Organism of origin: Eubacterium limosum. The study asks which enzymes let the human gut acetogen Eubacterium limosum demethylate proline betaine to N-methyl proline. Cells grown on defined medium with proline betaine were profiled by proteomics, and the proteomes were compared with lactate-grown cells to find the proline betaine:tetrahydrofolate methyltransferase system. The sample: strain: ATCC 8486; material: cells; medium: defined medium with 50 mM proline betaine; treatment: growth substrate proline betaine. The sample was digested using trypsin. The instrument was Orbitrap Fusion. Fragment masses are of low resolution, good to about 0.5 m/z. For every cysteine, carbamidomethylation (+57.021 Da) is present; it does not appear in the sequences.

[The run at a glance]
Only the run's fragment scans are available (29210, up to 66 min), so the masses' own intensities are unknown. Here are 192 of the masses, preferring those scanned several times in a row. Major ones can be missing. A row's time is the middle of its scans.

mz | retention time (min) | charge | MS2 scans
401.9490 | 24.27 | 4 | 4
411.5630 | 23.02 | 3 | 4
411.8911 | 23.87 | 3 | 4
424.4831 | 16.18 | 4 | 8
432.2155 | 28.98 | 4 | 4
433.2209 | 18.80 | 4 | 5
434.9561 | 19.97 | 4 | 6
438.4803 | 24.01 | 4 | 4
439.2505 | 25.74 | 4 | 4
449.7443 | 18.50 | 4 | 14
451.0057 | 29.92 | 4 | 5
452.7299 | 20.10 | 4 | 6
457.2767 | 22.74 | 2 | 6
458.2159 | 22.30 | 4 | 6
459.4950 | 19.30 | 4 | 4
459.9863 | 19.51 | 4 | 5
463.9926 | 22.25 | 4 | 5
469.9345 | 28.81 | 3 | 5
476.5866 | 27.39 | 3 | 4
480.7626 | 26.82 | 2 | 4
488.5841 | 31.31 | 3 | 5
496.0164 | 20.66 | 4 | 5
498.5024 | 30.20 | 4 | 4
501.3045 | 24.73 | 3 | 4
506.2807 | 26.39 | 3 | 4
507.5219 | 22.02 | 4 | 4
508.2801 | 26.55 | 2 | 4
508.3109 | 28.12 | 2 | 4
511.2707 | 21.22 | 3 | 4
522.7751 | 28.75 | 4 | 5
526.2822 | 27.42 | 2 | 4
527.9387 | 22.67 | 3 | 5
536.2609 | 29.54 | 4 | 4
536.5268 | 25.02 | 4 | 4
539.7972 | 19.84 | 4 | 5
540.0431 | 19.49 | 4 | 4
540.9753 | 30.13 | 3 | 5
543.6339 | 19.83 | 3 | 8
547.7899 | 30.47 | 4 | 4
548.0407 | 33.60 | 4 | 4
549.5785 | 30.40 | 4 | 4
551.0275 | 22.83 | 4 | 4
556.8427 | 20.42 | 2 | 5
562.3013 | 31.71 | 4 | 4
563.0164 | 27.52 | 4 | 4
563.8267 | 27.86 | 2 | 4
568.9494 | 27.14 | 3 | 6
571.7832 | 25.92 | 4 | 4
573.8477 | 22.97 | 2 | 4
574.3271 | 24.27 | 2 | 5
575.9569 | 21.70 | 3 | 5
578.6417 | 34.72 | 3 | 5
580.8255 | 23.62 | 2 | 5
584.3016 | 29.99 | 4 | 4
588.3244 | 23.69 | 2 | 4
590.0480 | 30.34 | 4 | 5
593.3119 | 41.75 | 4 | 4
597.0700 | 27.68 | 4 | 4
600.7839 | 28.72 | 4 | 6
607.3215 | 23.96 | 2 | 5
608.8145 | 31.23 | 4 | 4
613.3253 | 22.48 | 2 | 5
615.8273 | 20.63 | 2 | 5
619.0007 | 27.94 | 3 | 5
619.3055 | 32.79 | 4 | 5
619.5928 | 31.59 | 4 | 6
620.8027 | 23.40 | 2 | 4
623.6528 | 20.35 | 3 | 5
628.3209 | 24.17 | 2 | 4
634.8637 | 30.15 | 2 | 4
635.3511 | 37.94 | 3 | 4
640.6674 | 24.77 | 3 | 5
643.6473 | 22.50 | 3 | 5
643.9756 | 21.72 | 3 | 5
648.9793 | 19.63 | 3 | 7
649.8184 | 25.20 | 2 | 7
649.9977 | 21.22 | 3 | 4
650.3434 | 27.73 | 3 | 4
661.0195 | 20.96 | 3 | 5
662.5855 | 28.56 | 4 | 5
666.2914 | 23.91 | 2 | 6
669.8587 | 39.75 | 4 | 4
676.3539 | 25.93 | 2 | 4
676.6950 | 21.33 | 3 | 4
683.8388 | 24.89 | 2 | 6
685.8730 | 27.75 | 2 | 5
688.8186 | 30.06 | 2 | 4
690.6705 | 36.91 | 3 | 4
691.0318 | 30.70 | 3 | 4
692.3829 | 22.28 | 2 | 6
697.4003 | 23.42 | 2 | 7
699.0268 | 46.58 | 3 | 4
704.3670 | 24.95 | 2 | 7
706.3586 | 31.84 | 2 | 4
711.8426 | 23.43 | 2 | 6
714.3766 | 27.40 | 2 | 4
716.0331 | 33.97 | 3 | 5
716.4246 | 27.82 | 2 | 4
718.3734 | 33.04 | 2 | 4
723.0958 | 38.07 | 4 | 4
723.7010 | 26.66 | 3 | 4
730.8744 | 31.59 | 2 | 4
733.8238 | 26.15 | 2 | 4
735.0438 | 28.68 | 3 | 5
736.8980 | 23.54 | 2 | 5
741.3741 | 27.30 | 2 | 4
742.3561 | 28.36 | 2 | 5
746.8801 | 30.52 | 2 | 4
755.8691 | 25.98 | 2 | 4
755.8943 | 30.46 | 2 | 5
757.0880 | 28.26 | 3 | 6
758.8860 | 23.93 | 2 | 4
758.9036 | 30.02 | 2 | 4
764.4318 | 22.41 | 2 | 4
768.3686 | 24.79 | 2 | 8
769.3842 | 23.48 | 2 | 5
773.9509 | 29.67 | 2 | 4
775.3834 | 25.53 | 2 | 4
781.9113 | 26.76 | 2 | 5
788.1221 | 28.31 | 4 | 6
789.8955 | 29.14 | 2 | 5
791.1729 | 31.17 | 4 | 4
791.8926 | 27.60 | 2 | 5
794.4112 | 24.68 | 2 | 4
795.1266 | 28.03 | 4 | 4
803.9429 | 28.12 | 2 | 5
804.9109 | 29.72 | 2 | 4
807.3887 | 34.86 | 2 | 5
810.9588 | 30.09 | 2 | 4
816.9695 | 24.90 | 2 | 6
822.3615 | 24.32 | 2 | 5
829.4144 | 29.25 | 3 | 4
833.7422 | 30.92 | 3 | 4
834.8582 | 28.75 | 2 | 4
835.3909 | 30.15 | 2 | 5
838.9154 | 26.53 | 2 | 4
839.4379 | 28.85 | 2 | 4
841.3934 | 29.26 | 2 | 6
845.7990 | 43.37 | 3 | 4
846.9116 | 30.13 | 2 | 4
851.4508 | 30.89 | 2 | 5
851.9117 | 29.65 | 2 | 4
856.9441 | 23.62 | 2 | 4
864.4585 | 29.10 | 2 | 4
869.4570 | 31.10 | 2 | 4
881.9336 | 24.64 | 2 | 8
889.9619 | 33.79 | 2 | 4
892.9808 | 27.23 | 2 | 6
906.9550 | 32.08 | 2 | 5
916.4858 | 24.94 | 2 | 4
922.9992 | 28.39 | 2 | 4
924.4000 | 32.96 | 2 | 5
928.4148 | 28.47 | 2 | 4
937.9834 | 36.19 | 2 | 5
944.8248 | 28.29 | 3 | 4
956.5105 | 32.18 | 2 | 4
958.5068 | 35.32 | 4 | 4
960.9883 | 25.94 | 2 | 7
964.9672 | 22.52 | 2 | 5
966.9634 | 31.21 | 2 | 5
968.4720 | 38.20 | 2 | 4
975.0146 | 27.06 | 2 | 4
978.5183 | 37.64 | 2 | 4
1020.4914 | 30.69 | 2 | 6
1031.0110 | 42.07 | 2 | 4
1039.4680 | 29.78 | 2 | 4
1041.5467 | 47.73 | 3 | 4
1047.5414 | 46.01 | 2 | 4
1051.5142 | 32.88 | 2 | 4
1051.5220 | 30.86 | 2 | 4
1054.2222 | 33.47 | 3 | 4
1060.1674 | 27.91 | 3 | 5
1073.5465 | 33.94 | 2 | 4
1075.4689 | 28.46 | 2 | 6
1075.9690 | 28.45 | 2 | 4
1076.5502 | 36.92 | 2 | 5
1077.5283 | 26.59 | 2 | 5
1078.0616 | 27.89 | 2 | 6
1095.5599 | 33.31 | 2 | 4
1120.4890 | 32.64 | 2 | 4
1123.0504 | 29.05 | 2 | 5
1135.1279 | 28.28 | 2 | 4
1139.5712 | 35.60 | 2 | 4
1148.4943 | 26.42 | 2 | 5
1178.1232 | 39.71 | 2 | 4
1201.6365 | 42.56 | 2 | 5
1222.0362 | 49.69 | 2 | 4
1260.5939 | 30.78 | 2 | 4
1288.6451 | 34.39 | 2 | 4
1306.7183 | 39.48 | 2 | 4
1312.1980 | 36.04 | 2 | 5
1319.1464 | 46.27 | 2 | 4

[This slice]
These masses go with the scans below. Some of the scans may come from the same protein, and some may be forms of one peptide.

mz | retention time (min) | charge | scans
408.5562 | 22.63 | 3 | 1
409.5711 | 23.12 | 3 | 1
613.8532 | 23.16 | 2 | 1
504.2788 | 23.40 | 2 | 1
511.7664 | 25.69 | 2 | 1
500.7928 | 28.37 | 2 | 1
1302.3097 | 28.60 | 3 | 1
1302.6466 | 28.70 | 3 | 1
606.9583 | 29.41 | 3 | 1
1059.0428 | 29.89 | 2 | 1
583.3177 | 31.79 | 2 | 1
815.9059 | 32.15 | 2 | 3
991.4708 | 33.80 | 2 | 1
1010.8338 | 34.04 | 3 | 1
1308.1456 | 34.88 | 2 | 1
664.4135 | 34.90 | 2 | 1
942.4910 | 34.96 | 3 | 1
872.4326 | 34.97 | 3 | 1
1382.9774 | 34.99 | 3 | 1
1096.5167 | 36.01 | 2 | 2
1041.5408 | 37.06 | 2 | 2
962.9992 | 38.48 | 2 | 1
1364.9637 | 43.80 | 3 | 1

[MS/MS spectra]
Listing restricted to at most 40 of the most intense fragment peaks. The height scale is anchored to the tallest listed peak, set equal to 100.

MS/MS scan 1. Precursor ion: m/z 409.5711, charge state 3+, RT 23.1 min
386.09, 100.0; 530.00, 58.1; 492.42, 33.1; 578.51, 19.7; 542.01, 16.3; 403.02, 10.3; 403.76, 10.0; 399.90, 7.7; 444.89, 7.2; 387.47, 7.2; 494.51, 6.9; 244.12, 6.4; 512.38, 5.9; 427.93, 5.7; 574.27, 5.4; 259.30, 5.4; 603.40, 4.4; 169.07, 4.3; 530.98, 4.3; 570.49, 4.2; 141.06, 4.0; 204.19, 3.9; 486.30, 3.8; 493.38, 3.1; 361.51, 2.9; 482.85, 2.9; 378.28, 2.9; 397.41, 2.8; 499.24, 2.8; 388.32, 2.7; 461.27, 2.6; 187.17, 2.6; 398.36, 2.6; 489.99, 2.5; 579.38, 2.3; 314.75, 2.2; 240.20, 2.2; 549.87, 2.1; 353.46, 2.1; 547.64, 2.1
Candidates:
1) APAVLEEIKEK - confident, 99%
Source protein: Precorrin-6Y C5,15-methyltransferase (Decarboxylating) subunit CbiT (cbiT, A0ABT5USV8)
Peak assignments: {"141.06": "a2", "169.07": "b2", "240.20": "b3", "386.09": "y10^3", "444.89": "y7^2", "530.00": "y9^2", "578.51": "y10^2"}

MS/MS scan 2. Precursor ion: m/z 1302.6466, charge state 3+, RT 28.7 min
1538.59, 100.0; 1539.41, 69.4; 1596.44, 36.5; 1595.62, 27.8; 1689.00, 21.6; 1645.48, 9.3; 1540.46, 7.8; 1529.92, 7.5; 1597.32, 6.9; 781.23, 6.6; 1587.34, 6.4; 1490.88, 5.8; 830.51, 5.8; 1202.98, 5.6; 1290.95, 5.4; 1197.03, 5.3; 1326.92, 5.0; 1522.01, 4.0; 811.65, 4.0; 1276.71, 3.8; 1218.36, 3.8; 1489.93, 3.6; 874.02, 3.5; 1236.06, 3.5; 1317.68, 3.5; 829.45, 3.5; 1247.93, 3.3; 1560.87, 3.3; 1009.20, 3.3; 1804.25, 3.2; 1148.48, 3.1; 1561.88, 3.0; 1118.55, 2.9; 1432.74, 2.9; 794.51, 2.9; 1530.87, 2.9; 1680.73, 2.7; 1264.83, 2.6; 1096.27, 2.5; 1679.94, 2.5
Candidates:
1) LSVTQSVNPPTEASTN[Deamidated]SSSGNVSVAGDSLSGQYTVHVVK with an M+1 precursor - tentative, 40%
2) LSVTQSVNPPTEASTNSSSGN[Deamidated]VSVAGDSLSGQYTVHVVK with an M+1 precursor - doubtful, 30%
3) LSVTQSVNPPTEASTNSSSGNVSVAGDSLSGQYTVHVVK with an M+2 precursor - doubtful, 15%
A deamidated peptide is hard to tell from a heavier isotope of the unmodified one.
Source protein: VWA domain-containing protein (B2M23_09145, A0AAC9W357)
Peak assignments, taking the likeliest candidate: {"829.45": "b8", "830.51": "y16^2", "874.02": "y17^2", "1009.20": "y20^2", "1096.27": "y22^2", "1247.93": "y25^2", "1317.68": "y12", "1326.92": "y27^2", "1432.74": "y13", "1538.59": "y31^2", "1560.87": "y15", "1561.88": "y15 M+1", "1595.62": "y32^2", "1645.48": "y33^2", "1689.00": "y34^2"}

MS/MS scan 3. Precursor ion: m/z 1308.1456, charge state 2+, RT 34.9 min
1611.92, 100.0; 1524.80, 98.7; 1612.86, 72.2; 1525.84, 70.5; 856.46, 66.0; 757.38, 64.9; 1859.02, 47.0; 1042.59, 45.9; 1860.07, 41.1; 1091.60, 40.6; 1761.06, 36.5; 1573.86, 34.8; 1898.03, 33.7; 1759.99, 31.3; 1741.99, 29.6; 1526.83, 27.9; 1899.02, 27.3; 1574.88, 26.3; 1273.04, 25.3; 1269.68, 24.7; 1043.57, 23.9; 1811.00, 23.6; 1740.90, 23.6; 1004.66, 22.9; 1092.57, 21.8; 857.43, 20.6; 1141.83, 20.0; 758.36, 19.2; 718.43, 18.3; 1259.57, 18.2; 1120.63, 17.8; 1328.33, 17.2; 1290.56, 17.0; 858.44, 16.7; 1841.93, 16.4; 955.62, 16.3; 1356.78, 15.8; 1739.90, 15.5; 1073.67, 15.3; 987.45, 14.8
Candidates:
1) DFITQLSAQSPASQVSVVSYASDSK - confident, 99%
Source protein: VWA domain-containing protein (B2M23_09145, A0AAC9W357)
Peak assignments: {"718.43": "b6", "757.38": "y7", "758.36": "y7 M+1", "856.46": "y8", "857.43": "y8 M+1", "955.62": "y9", "987.45": "b9-NH3", "1004.66": "b9", "1042.59": "y10", "1043.57": "y10 M+1", "1073.67": "b10-H2O", "1091.60": "b10", "1092.57": "b10 M+1", "1120.63": "y22^2", "1141.83": "y11", "1259.57": "b12", "1269.68": "y12", "1356.78": "y13", "1524.80": "y15", "1525.84": "y15 M+1", "1573.86": "b15", "1574.88": "b15 M+1", "1611.92": "y16", "1612.86": "y16 M+1", "1739.90": "y17", "1741.99": "b17-H2O", "1759.99": "b17", "1761.06": "b17 M+1", "1811.00": "y18", "1841.93": "b18-NH3", "1859.02": "b18", "1860.07": "b18 M+1", "1898.03": "y19", "1899.02": "y19 M+1"}

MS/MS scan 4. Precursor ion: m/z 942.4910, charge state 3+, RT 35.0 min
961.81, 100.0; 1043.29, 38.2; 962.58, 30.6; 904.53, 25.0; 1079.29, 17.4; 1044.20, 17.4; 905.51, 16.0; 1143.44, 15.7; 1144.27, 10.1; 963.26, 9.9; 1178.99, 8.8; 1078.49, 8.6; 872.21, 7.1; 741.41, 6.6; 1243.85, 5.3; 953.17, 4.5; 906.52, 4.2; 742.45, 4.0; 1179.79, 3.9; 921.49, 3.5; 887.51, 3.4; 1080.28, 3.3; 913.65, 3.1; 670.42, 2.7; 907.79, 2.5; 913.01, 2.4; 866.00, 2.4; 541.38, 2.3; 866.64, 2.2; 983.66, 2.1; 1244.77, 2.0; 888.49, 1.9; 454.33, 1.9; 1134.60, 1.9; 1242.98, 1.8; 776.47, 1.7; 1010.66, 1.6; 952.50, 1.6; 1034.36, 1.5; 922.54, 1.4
Candidates: unassigned

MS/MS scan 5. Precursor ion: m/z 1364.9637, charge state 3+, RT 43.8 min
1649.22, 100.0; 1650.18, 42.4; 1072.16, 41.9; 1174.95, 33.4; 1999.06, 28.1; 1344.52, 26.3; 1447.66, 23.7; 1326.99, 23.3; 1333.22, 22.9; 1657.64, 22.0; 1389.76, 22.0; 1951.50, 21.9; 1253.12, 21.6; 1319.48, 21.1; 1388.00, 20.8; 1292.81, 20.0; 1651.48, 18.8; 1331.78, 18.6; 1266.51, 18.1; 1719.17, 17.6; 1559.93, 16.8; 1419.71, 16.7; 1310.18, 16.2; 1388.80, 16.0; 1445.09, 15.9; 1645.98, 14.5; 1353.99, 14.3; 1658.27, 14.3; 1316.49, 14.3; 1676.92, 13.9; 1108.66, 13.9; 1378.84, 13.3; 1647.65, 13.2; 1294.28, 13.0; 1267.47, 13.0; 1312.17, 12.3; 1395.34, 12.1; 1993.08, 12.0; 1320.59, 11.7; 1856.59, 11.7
Candidates:
1) IFGDYDGSLDDGSSHN[Deamidated]PYWEFEGDPLSAEIFSIGILK with an M+1 precursor - tentative, 45%
2) IFGDYDGSLDDGSSHNPYWEFEGDPLSAEIFSIGILK with an M+2 precursor - doubtful, 15%
A deamidated peptide is hard to tell from a heavier isotope of the unmodified one.
Source protein: VWA domain-containing protein (B2M23_09145, A0AAC9W357), if the peptide is right
Peak assignments, taking the likeliest candidate: {"1326.99": "y36^3", "1388.00": "y13", "1388.80": "y13 M+1", "1447.66": "y26^2", "1559.93": "y15", "1649.22": "b30-H2O^2", "1658.27": "b30^2"}

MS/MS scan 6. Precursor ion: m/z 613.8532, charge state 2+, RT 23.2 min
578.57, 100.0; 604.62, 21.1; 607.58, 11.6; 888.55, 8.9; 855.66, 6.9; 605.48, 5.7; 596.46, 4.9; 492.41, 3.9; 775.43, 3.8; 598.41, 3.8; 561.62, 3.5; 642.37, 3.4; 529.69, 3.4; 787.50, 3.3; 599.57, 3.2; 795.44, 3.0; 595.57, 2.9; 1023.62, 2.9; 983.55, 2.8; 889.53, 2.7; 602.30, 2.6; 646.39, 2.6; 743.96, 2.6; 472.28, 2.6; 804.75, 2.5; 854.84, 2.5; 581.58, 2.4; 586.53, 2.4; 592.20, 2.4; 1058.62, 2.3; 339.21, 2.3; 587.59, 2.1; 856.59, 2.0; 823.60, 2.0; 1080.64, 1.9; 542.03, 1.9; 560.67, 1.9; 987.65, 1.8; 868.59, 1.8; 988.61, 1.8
Candidates:
1) APAVLEEIKEK - confident, 99%
Source protein: Precorrin-6Y C5,15-methyltransferase (Decarboxylating) subunit CbiT (cbiT, A0ABT5USV8)
Peak assignments: {"339.21": "b4", "578.57": "y10^2", "604.62": "precursor-H2O^2", "646.39": "y5", "775.43": "y6", "795.44": "a8", "823.60": "b8", "888.55": "y7", "889.53": "y7 M+1", "1058.62": "y9", "1080.64": "b10"}

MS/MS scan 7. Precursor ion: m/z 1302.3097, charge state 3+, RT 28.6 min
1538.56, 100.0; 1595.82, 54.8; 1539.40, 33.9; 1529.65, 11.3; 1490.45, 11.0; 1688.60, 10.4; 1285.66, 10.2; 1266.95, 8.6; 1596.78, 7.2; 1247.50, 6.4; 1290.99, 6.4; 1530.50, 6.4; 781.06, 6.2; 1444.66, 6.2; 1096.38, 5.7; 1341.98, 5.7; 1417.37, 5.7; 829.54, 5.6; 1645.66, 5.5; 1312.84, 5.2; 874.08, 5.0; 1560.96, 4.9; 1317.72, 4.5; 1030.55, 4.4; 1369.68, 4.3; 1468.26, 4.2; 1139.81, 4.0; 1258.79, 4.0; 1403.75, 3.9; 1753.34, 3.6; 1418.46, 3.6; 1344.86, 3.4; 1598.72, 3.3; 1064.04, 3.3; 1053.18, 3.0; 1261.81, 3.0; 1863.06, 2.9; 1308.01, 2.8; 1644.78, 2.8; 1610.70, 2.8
Candidates:
1) LSVTQSVNPPTEASTNSSSGN[Deamidated]VSVAGDSLSGQYTVHVVK - tentative, 55%
2) LSVTQSVNPPTEASTN[Deamidated]SSSGNVSVAGDSLSGQYTVHVVK - doubtful, 25%
The fragments leave the site open.
Source protein: VWA domain-containing protein (B2M23_09145, A0AAC9W357), if the peptide is right
Peak assignments, taking the likeliest candidate: {"781.06": "y15^2", "829.54": "b8", "874.08": "y17^2", "1053.18": "y21^2", "1285.66": "b27-H2O^2", "1317.72": "y12", "1490.45": "y30^2", "1529.65": "y31-H2O^2", "1538.56": "y31^2", "1560.96": "y15", "1595.82": "y32^2", "1645.66": "y33^2", "1688.60": "y34^2"}

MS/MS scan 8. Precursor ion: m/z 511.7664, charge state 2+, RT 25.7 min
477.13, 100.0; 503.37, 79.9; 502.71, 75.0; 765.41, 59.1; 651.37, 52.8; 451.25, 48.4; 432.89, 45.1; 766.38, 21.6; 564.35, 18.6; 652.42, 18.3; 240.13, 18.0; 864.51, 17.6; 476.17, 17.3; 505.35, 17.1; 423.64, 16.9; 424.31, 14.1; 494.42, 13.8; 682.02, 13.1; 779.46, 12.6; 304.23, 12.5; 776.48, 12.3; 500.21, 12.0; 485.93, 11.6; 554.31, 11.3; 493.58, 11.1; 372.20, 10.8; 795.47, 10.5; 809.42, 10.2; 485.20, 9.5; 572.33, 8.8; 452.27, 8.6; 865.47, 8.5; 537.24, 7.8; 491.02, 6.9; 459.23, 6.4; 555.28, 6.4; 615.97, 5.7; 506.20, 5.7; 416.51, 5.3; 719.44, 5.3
Candidates:
1) ASVNSLFER - confident, 99%
Source protein: Nucleoside-diphosphate sugar epimerase/dehydratase (PTZ04_20190, A0ABT5UUZ1)
Peak assignments: {"240.13": "b3-H2O", "304.23": "y2", "372.20": "b4", "432.89": "y7^2", "451.25": "y3", "452.27": "y3 M+1", "459.23": "b5", "476.17": "y8^2", "502.71": "precursor-H2O^2", "554.31": "b6-H2O", "564.35": "y4", "572.33": "b6", "651.37": "y5", "652.42": "y5 M+1", "719.44": "b7", "765.41": "y6", "766.38": "y6 M+1", "864.51": "y7", "865.47": "y7 M+1"}

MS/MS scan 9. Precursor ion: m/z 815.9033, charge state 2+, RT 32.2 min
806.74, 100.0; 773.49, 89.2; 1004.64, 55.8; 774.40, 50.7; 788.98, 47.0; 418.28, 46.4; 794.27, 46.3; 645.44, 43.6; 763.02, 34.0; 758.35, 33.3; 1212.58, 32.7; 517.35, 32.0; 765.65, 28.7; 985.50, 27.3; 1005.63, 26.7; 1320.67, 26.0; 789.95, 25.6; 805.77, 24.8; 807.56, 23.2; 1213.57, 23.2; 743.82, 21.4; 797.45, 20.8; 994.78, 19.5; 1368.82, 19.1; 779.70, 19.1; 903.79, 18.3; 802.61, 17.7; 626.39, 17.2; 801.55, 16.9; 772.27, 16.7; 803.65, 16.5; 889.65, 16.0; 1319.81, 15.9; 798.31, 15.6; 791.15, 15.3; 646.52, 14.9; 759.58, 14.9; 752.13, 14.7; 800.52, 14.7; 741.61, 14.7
Candidates:
1) YFTDVDMIQVGVSR with an M+1 precursor - confident, 99%
Source protein: Precorrin-6Y C5,15-methyltransferase (Decarboxylating) subunit CbiT (cbiT, A0ABT5USV8)
Peak assignments: {"418.28": "y4", "517.35": "y5", "626.39": "b5", "645.44": "y6", "646.52": "y6 M+1", "758.35": "y7", "806.74": "precursor-H2O^2", "889.65": "y8", "985.50": "b8", "1004.64": "y9", "1005.63": "y9 M+1", "1212.58": "b10", "1213.57": "b10 M+1", "1319.81": "y12", "1368.82": "b12"}

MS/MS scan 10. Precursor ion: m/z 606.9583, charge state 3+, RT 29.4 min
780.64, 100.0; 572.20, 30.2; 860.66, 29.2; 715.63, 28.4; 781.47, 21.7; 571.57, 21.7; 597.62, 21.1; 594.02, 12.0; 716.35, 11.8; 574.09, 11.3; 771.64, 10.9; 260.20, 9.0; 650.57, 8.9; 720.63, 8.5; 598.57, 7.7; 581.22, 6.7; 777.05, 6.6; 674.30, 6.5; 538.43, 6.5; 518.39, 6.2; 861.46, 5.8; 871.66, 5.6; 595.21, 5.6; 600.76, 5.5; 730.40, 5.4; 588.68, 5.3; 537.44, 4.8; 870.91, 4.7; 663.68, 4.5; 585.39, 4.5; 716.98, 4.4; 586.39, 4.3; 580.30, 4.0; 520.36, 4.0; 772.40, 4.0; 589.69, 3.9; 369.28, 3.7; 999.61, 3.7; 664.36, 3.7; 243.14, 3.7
Candidates:
1) VCEMLIQLYDQHNR - fairly confident, 90%
Source protein: Nucleoside-diphosphate sugar epimerase/dehydratase (PTZ04_20190, A0ABT5UUZ1)
Peak assignments: {"260.20": "b2", "520.36": "b4", "574.09": "y13^3", "594.02": "y9^2", "650.57": "y10^2", "715.63": "y11^2", "771.64": "y12-H2O^2", "780.64": "y12^2", "860.66": "y13^2"}

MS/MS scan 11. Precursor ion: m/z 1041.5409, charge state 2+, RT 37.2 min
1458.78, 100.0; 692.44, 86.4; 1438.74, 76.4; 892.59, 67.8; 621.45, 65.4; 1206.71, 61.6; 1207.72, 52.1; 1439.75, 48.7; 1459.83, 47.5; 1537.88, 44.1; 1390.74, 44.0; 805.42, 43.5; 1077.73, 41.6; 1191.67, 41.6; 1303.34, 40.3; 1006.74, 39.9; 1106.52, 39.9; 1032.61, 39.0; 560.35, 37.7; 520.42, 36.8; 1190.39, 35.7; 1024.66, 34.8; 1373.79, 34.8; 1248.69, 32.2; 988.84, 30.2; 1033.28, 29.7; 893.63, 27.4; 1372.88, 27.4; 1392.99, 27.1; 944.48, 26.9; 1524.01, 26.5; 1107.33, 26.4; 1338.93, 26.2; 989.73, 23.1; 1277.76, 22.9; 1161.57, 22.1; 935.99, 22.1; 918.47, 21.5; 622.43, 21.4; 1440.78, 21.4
Candidates:
1) LVANFVTMENASLATTLMR - confident, 99%
Source protein: Precorrin-6Y C5,15-methyltransferase (Decarboxylating) subunit CbiT (cbiT, A0ABT5USV8)
Peak assignments: {"520.42": "y4", "621.45": "y5", "622.43": "y5 M+1", "692.44": "y6", "805.42": "y7", "892.59": "y8", "893.63": "y8 M+1", "1032.61": "precursor-H2O^2", "1077.73": "y10", "1206.71": "y11", "1207.72": "y11 M+1", "1277.76": "b12", "1372.88": "b13-H2O", "1373.79": "b13-NH3", "1390.74": "b13", "1438.74": "y13", "1439.75": "y13 M+1", "1537.88": "y14"}

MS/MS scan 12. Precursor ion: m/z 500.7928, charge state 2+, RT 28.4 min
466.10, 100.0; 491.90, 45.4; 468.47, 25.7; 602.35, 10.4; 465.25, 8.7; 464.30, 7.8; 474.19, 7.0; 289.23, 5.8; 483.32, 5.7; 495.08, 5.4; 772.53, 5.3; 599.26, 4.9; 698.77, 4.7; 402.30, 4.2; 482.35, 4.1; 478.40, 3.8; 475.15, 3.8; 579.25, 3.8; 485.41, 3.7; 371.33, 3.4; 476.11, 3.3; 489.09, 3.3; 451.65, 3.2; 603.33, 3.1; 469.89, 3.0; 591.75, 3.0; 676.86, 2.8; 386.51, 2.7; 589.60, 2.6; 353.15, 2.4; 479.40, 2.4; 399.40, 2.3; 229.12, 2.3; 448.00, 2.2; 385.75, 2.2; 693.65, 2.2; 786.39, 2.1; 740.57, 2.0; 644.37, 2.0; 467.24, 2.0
Candidates:
1) IN[Deamidated]GLTVLGGR - tentative, 50%
Source protein: Nucleoside-diphosphate sugar epimerase/dehydratase (PTZ04_20190, A0ABT5UUZ1), if the peptide is right
Peak assignments: {"229.12": "b2", "289.23": "y3", "371.33": "a4", "399.40": "b4", "402.30": "y4", "482.35": "b5-H2O", "491.90": "precursor-H2O^2", "602.35": "y6", "603.33": "y6 M+1", "772.53": "y8"}

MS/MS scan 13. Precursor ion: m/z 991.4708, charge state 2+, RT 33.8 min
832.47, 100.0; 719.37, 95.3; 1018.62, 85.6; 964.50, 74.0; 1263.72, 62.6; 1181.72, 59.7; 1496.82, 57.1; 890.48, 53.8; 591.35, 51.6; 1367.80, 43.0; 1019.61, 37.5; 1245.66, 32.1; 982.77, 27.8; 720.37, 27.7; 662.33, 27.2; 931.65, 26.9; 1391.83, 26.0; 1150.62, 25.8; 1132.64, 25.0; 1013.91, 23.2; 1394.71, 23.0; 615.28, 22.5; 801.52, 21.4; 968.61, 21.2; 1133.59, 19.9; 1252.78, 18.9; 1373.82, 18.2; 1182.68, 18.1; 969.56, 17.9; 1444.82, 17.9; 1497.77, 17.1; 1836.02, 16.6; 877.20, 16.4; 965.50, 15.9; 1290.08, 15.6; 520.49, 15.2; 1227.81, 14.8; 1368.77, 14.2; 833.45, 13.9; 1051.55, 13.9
Candidates:
1) SDLGLEDAYSVLGAADSGNK - confident, 99%
Source protein: VWA domain-containing protein (B2M23_09145, A0AAC9W357)
Peak assignments: {"520.49": "y5", "591.35": "y6", "615.28": "b6", "662.33": "y7", "719.37": "y8", "720.37": "y8 M+1", "801.52": "b8", "832.47": "y9", "833.45": "y9 M+1", "890.48": "y18^2", "931.65": "y10", "964.50": "b9", "965.50": "b9 M+1", "982.77": "precursor-H2O^2", "1018.62": "y11", "1019.61": "y11 M+1", "1051.55": "b10", "1132.64": "b11-H2O", "1133.59": "b11-H2O M+1", "1150.62": "b11", "1181.72": "y12", "1182.68": "y12 M+1", "1245.66": "b12-H2O", "1252.78": "y13", "1263.72": "b12", "1367.80": "y14", "1368.77": "y14 M+1", "1373.82": "b14-H2O", "1391.83": "b14", "1444.82": "b15-H2O", "1496.82": "y15", "1497.77": "y15 M+1", "1836.02": "b19"}

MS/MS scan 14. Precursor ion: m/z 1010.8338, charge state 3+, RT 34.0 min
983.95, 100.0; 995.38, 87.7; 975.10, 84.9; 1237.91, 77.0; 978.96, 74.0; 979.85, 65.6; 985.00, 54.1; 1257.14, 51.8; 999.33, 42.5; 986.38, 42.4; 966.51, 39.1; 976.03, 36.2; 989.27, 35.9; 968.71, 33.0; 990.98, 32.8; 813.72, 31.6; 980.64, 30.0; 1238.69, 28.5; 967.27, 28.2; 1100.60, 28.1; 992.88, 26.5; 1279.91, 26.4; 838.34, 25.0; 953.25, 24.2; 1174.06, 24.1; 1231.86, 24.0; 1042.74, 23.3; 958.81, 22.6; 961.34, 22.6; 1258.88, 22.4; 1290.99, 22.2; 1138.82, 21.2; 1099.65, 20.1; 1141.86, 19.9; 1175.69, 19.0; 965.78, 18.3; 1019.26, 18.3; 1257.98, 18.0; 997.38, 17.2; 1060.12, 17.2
Candidates:
1) DTAKDFITQLSAQSPASQVSVVSYASDSK - tentative, 60%
Source protein: VWA domain-containing protein (B2M23_09145, A0AAC9W357), if the peptide is right
Peak assignments: {"838.34": "y8-H2O or b16^2", "995.38": "b19^2", "1042.74": "y10"}

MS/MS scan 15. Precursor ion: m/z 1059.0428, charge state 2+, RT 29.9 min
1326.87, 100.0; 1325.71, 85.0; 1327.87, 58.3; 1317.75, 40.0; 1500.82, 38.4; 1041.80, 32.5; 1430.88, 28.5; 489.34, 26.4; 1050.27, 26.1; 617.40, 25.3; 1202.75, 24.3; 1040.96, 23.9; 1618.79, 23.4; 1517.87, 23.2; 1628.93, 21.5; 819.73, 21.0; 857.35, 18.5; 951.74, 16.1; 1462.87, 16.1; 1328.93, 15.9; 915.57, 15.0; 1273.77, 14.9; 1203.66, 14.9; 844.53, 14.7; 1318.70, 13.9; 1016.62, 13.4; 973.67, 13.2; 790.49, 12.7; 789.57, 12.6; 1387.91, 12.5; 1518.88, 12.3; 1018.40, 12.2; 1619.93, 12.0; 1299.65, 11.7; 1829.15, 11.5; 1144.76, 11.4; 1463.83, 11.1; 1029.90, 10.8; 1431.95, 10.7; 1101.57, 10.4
Candidates:
1) TNIGLTSLDTQENIQSLNR - confident, 99%
Source protein: VWA domain-containing protein (B2M23_09145, A0AAC9W357)
Peak assignments: {"489.34": "y4", "617.40": "y5", "844.53": "y7", "915.57": "b9", "951.74": "y17^2", "973.67": "y8", "1016.62": "b10", "1050.27": "precursor-H2O^2", "1101.57": "y9", "1144.76": "b11", "1202.75": "y10", "1203.66": "y10 M+1", "1273.77": "b12", "1299.65": "y11-H2O", "1317.75": "y11", "1318.70": "y11 M+1", "1387.91": "b13", "1430.88": "y12", "1431.95": "y12 M+1", "1500.82": "b14", "1517.87": "y13", "1518.88": "y13 M+1", "1618.79": "y14", "1619.93": "y14 M+1", "1628.93": "b15", "1829.15": "b17"}

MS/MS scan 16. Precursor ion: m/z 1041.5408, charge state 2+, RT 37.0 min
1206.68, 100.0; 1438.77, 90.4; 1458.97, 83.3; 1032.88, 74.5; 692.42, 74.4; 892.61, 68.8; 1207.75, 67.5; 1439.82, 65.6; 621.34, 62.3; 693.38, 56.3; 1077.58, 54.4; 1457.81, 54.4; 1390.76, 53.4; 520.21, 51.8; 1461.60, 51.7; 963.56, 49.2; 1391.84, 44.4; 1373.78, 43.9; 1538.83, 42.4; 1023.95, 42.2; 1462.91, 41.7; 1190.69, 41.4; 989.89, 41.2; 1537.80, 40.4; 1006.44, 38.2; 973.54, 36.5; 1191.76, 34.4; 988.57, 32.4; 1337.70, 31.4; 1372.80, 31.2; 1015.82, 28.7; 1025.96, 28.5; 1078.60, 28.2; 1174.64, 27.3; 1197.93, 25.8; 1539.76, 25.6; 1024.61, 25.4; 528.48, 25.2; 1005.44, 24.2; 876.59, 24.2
The same precursor as scan 11 and at about the same time. Shared peaks include scan 11's y4, y5, y6, y8, y10, y11, y13 and y14.
Candidates:
1) LVANFVTMENASLATTLMR - confident, 99%
Source protein: Precorrin-6Y C5,15-methyltransferase (Decarboxylating) subunit CbiT (cbiT, A0ABT5USV8)
Peak assignments: {"520.21": "y4", "528.48": "b5-NH3", "621.34": "y5", "692.42": "y6", "876.59": "b8", "892.61": "y8", "963.56": "y9", "1005.44": "b9", "1032.88": "precursor-H2O^2", "1077.58": "y10", "1078.60": "y10 M+1", "1190.69": "b11", "1191.76": "b11 M+1", "1206.68": "y11", "1207.75": "y11 M+1", "1337.70": "y12", "1390.76": "b13", "1391.84": "b13 M+1", "1438.77": "y13", "1439.82": "y13 M+1", "1537.80": "y14", "1538.83": "y14 M+1"}

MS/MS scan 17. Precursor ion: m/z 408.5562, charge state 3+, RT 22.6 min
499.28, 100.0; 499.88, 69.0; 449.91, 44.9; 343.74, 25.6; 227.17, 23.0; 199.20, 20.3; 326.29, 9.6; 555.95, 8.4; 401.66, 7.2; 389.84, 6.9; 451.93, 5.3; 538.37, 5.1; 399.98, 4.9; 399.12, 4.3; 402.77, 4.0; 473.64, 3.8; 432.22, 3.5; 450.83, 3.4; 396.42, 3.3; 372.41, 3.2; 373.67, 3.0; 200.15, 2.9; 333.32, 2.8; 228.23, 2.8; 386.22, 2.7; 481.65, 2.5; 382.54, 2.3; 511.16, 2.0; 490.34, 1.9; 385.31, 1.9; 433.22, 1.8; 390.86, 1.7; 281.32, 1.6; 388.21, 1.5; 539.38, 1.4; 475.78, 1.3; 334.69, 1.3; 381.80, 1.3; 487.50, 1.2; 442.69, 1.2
Candidates:
1) IIVPDYHPNR - confident, 99%
Source protein: Nucleoside-diphosphate sugar epimerase/dehydratase (PTZ04_20190, A0ABT5UUZ1)
Peak assignments: {"199.20": "a2", "227.17": "b2", "326.29": "b3", "343.74": "y5^2", "386.22": "y3", "449.91": "y7^2", "499.28": "y8^2", "538.37": "b5", "539.38": "b5 M+1", "555.95": "y9^2"}

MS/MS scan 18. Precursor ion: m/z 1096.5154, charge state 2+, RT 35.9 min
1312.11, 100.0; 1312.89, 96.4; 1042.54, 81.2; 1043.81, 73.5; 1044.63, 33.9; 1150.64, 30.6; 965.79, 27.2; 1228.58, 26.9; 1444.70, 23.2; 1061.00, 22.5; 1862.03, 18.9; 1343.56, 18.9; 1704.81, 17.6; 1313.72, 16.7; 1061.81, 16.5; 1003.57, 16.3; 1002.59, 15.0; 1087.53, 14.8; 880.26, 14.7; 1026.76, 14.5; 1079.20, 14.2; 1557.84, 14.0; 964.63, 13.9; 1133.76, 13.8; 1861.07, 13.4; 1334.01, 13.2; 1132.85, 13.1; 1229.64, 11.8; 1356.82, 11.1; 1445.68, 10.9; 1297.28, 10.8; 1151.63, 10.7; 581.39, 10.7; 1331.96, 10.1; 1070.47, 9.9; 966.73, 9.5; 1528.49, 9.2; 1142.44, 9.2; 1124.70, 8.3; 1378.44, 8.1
Candidates:
1) QFVIFLTDGEPNSYSGFDR - fairly confident, 90%
Source protein: VWA domain-containing protein (B2M23_09145, A0AAC9W357)
Peak assignments: {"581.39": "y5", "964.63": "b8", "1003.57": "b9-H2O", "1042.54": "y9", "1087.53": "precursor-H2O^2", "1150.64": "b10", "1151.63": "b10 M+1", "1228.58": "y11", "1229.64": "y11 M+1", "1343.56": "y12", "1444.70": "y13", "1445.68": "y13 M+1", "1557.84": "y14", "1704.81": "y15"}

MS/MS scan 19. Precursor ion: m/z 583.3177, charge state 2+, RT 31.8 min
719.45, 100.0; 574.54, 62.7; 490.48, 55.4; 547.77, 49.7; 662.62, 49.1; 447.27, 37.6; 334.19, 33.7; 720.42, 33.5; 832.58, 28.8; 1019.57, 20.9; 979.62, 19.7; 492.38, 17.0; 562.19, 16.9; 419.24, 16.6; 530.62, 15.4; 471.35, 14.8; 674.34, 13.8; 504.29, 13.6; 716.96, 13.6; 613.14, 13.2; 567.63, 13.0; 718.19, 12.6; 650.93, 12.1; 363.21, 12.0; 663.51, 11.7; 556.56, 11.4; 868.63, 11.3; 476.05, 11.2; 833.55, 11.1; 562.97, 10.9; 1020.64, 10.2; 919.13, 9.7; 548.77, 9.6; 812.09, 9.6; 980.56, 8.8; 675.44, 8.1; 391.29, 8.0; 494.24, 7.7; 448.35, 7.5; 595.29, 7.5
Candidates:
1) GEFIGGLTMLK - confident, 99%
Source protein: Precorrin-6Y C5,15-methyltransferase (Decarboxylating) subunit CbiT (cbiT, A0ABT5USV8)
Peak assignments: {"334.19": "b3", "391.29": "y3", "419.24": "a4", "447.27": "b4", "448.35": "b4 M+1", "490.48": "y9^2", "492.38": "y4", "504.29": "b5", "574.54": "precursor-H2O^2", "662.62": "y6", "663.51": "y6 M+1", "674.34": "b7", "719.45": "y7", "720.42": "y7 M+1", "832.58": "y8", "833.55": "y8 M+1", "979.62": "y9", "980.56": "y9 M+1", "1019.57": "b10", "1020.64": "b10 M+1"}

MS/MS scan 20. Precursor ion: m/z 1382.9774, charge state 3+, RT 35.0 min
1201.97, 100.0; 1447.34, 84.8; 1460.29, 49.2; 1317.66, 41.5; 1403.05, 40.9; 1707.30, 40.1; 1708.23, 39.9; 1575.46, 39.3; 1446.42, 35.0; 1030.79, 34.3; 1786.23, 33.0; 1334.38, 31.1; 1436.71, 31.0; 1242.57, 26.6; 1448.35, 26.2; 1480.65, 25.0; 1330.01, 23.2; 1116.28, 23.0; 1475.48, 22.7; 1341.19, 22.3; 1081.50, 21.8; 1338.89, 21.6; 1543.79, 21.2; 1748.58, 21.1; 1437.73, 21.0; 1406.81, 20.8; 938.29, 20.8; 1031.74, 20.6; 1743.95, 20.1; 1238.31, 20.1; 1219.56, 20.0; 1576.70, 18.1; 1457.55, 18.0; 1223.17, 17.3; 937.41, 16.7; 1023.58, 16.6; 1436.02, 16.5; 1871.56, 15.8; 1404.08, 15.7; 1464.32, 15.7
Candidates:
1) AAFDTAGVTYTENGDGTTTIVWPDKDLSGN[Deamidated]GWQDSVEVK with an M+1 precursor - tentative, 55%
Source protein: VWA domain-containing protein (B2M23_09145, A0AAC9W357), if the peptide is right
Peak assignments: {"937.41": "b19^2", "938.29": "y17^2", "1219.56": "y11", "1238.31": "y22^2", "1242.57": "b24^2", "1403.05": "y26^2", "1460.29": "y27^2", "1464.32": "b28^2", "1575.46": "y29^2", "1707.30": "y31^2", "1871.56": "y35^2"}

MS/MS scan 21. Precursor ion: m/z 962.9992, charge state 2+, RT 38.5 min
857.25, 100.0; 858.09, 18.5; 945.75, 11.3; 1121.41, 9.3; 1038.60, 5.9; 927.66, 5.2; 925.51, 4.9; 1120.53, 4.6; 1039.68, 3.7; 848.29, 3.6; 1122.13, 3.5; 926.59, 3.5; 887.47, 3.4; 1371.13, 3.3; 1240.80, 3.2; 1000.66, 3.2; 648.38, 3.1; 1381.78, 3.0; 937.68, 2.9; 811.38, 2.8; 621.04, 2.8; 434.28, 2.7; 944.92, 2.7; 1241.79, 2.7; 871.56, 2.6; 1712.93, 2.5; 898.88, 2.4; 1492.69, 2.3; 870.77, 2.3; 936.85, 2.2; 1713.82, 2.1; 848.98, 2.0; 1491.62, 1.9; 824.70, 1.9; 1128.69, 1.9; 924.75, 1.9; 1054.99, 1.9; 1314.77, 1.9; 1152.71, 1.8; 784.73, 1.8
Candidates:
1) VLPSFDDILNYDVSLSK - fairly confident, 90%
Source protein: Nucleoside-diphosphate sugar epimerase/dehydratase (PTZ04_20190, A0ABT5UUZ1)
Peak assignments: {"434.28": "y4", "648.38": "y6", "811.38": "y7", "857.25": "y15^2", "887.47": "b8", "925.51": "y8", "926.59": "y8 M+1", "1000.66": "b9", "1038.60": "y9", "1039.68": "y9 M+1", "1381.78": "y12", "1712.93": "y15", "1713.82": "y15 M+1"}

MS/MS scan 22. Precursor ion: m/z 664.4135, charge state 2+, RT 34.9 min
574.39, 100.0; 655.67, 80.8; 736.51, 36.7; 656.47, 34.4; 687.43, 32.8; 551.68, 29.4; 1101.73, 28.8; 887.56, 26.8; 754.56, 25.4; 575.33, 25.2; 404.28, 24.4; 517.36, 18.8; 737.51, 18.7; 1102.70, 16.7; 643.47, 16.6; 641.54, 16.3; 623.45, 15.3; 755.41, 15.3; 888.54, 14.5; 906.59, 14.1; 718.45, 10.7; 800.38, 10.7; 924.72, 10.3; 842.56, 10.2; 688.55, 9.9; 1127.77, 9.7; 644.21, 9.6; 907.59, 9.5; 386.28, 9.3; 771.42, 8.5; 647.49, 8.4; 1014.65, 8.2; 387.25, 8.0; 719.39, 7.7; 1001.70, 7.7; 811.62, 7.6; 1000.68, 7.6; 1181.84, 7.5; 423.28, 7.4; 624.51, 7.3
Candidates:
1) ILTISLLGIQEK - confident, 99%
Source protein: Precorrin-6Y C5,15-methyltransferase (Decarboxylating) subunit CbiT (cbiT, A0ABT5USV8)
Peak assignments: {"386.28": "y3-H2O", "404.28": "y3", "423.28": "b4-H2O", "517.36": "y4", "551.68": "y10^2", "574.39": "y5", "575.33": "y5 M+1", "623.45": "b6-H2O", "624.51": "b6-H2O M+1", "641.54": "b6", "655.67": "precursor-H2O^2", "687.43": "y6", "688.55": "y6 M+1", "736.51": "b7-H2O", "737.51": "b7-H2O M+1", "754.56": "b7", "755.41": "b7 M+1", "811.62": "b8", "887.56": "y8", "888.54": "y8 M+1", "906.59": "b9-H2O", "907.59": "b9-H2O M+1", "924.72": "b9", "1000.68": "y9", "1101.73": "y10", "1102.70": "y10 M+1", "1181.84": "b11"}

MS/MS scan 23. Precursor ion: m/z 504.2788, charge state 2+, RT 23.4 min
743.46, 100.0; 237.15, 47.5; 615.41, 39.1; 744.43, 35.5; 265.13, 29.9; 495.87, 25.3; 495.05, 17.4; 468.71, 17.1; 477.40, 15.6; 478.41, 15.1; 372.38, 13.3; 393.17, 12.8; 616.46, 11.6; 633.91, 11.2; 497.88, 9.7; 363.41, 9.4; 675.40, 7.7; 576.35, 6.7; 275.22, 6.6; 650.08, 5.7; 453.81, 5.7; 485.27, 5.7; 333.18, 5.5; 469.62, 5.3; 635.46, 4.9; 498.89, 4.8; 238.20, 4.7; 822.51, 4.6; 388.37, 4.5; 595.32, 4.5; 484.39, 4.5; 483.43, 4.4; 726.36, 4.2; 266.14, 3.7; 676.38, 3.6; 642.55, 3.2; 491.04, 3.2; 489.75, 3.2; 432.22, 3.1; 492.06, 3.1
Candidates:
1) TYQINLGAK - confident, 98%
Source protein: VWA domain-containing protein (B2M23_09145, A0AAC9W357)
Peak assignments: {"237.15": "a2", "265.13": "b2", "275.22": "y3", "372.38": "y7^2", "388.37": "y4", "393.17": "b3", "453.81": "y8^2", "485.27": "y5-NH3", "495.05": "precursor-H2O^2", "615.41": "y6", "616.46": "y6 M+1", "726.36": "y7-NH3", "743.46": "y7", "744.43": "y7 M+1"}

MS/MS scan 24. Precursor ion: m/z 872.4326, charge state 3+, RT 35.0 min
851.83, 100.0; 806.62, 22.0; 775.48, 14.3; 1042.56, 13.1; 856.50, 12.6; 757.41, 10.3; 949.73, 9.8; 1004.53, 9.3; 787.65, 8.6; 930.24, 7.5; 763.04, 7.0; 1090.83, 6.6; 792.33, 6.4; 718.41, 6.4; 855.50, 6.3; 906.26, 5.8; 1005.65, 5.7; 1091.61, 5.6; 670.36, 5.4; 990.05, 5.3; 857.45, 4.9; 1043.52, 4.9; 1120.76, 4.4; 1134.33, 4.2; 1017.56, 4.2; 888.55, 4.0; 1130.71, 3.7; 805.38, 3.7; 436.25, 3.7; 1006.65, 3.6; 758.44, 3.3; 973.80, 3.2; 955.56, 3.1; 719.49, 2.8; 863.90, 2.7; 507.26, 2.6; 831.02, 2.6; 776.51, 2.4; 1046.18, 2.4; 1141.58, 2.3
The same neutral mass as scan 3, in a different charge state and at about the same time. Recurring here: scan 3's b6, b9, y7, y8, y9, y10, y11 and y22^2.
Candidates:
1) DFITQLSAQSPASQVSVVSYASDSK - confident, 99%
Source protein: VWA domain-containing protein (B2M23_09145, A0AAC9W357)
Peak assignments: {"436.25": "y4", "507.26": "y5", "670.36": "y6", "718.41": "b6", "719.49": "b6 M+1", "757.41": "y7", "758.44": "y7 M+1", "763.04": "y15^2", "787.65": "b15^2", "805.38": "b7", "806.62": "y16^2", "831.02": "b16^2", "856.50": "y8", "857.45": "y8 M+1", "949.73": "y19^2", "955.56": "y9", "1004.53": "b9", "1005.65": "b9 M+1", "1042.56": "y10", "1043.52": "y10 M+1", "1120.76": "y22^2", "1141.58": "y11"}

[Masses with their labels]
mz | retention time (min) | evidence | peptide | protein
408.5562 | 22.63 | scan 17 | IIVPDYHPNR | Nucleoside-diphosphate sugar epimerase/dehydratase (A0ABT5UUZ1)
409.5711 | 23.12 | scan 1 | APAVLEEIKEK | cbiT
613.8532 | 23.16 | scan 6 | APAVLEEIKEK | cbiT
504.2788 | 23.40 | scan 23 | TYQINLGAK | VWA domain-containing protein (A0AAC9W357)
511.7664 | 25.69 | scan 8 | ASVNSLFER | Nucleoside-diphosphate sugar epimerase/dehydratase (A0ABT5UUZ1)
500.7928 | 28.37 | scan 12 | IN[Deamidated]GLTVLGGR (only a guess) | Nucleoside-diphosphate sugar epimerase/dehydratase (A0ABT5UUZ1), if the peptide is right
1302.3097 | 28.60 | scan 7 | LSVTQSVNPPTEASTNSSSGN[Deamidated]VSVAGDSLSGQYTVHVVK (uncertain) | VWA domain-containing protein (A0AAC9W357), if the peptide is right
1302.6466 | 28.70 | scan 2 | LSVTQSVNPPTEASTN[Deamidated]SSSGNVSVAGDSLSGQYTVHVVK with an M+1 precursor (uncertain) | VWA domain-containing protein (A0AAC9W357)
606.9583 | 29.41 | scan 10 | VCEMLIQLYDQHNR | Nucleoside-diphosphate sugar epimerase/dehydratase (A0ABT5UUZ1)
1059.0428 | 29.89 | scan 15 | TNIGLTSLDTQENIQSLNR | VWA domain-containing protein (A0AAC9W357)
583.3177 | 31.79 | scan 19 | GEFIGGLTMLK | cbiT
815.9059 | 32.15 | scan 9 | YFTDVDMIQVGVSR with an M+1 precursor | cbiT
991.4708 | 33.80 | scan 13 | SDLGLEDAYSVLGAADSGNK | VWA domain-containing protein (A0AAC9W357)
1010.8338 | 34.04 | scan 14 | DTAKDFITQLSAQSPASQVSVVSYASDSK (uncertain) | VWA domain-containing protein (A0AAC9W357), if the peptide is right
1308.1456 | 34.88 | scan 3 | DFITQLSAQSPASQVSVVSYASDSK | VWA domain-containing protein (A0AAC9W357)
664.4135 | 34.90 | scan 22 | ILTISLLGIQEK | cbiT
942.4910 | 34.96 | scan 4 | no label | -
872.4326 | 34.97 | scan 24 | DFITQLSAQSPASQVSVVSYASDSK | VWA domain-containing protein (A0AAC9W357)
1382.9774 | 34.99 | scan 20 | AAFDTAGVTYTENGDGTTTIVWPDKDLSGN[Deamidated]GWQDSVEVK with an M+1 precursor (uncertain) | VWA domain-containing protein (A0AAC9W357), if the peptide is right
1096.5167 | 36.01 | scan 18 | QFVIFLTDGEPNSYSGFDR | VWA domain-containing protein (A0AAC9W357)
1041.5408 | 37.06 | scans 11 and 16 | LVANFVTMENASLATTLMR | cbiT
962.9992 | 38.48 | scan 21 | VLPSFDDILNYDVSLSK | Nucleoside-diphosphate sugar epimerase/dehydratase (A0ABT5UUZ1)
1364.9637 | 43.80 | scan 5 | IFGDYDGSLDDGSSHN[Deamidated]PYWEFEGDPLSAEIFSIGILK with an M+1 precursor (only a guess) | VWA domain-containing protein (A0AAC9W357), if the peptide is right

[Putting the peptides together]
- Scans 1, 6, 9, 11, 16, 19 and 22: 5 peptides of Precorrin-6Y C5,15-methyltransferase (Decarboxylating) subunit CbiT (cbiT, A0ABT5USV8). These scans cover residues 26-37, 95-105, 135-153 and 155-179 of its 192 residues.
- Scans 2, 3, 13, 15, 18, 23 and 24: 6 peptides of VWA domain-containing protein (B2M23_09145, A0AAC9W357). These scans cover residues 57-65, 107-150, 163-201 and 486-524 of its 687 residues. Scans 5, 7, 14 and 20 may belong here too.
- Scans 8, 10, 17 and 21: 4 peptides of Nucleoside-diphosphate sugar epimerase/dehydratase (PTZ04_20190, A0ABT5UUZ1). These scans cover residues 239-255, 356-364, 433-446 and 611-620 of its 624 residues. Scan 12 may belong here too.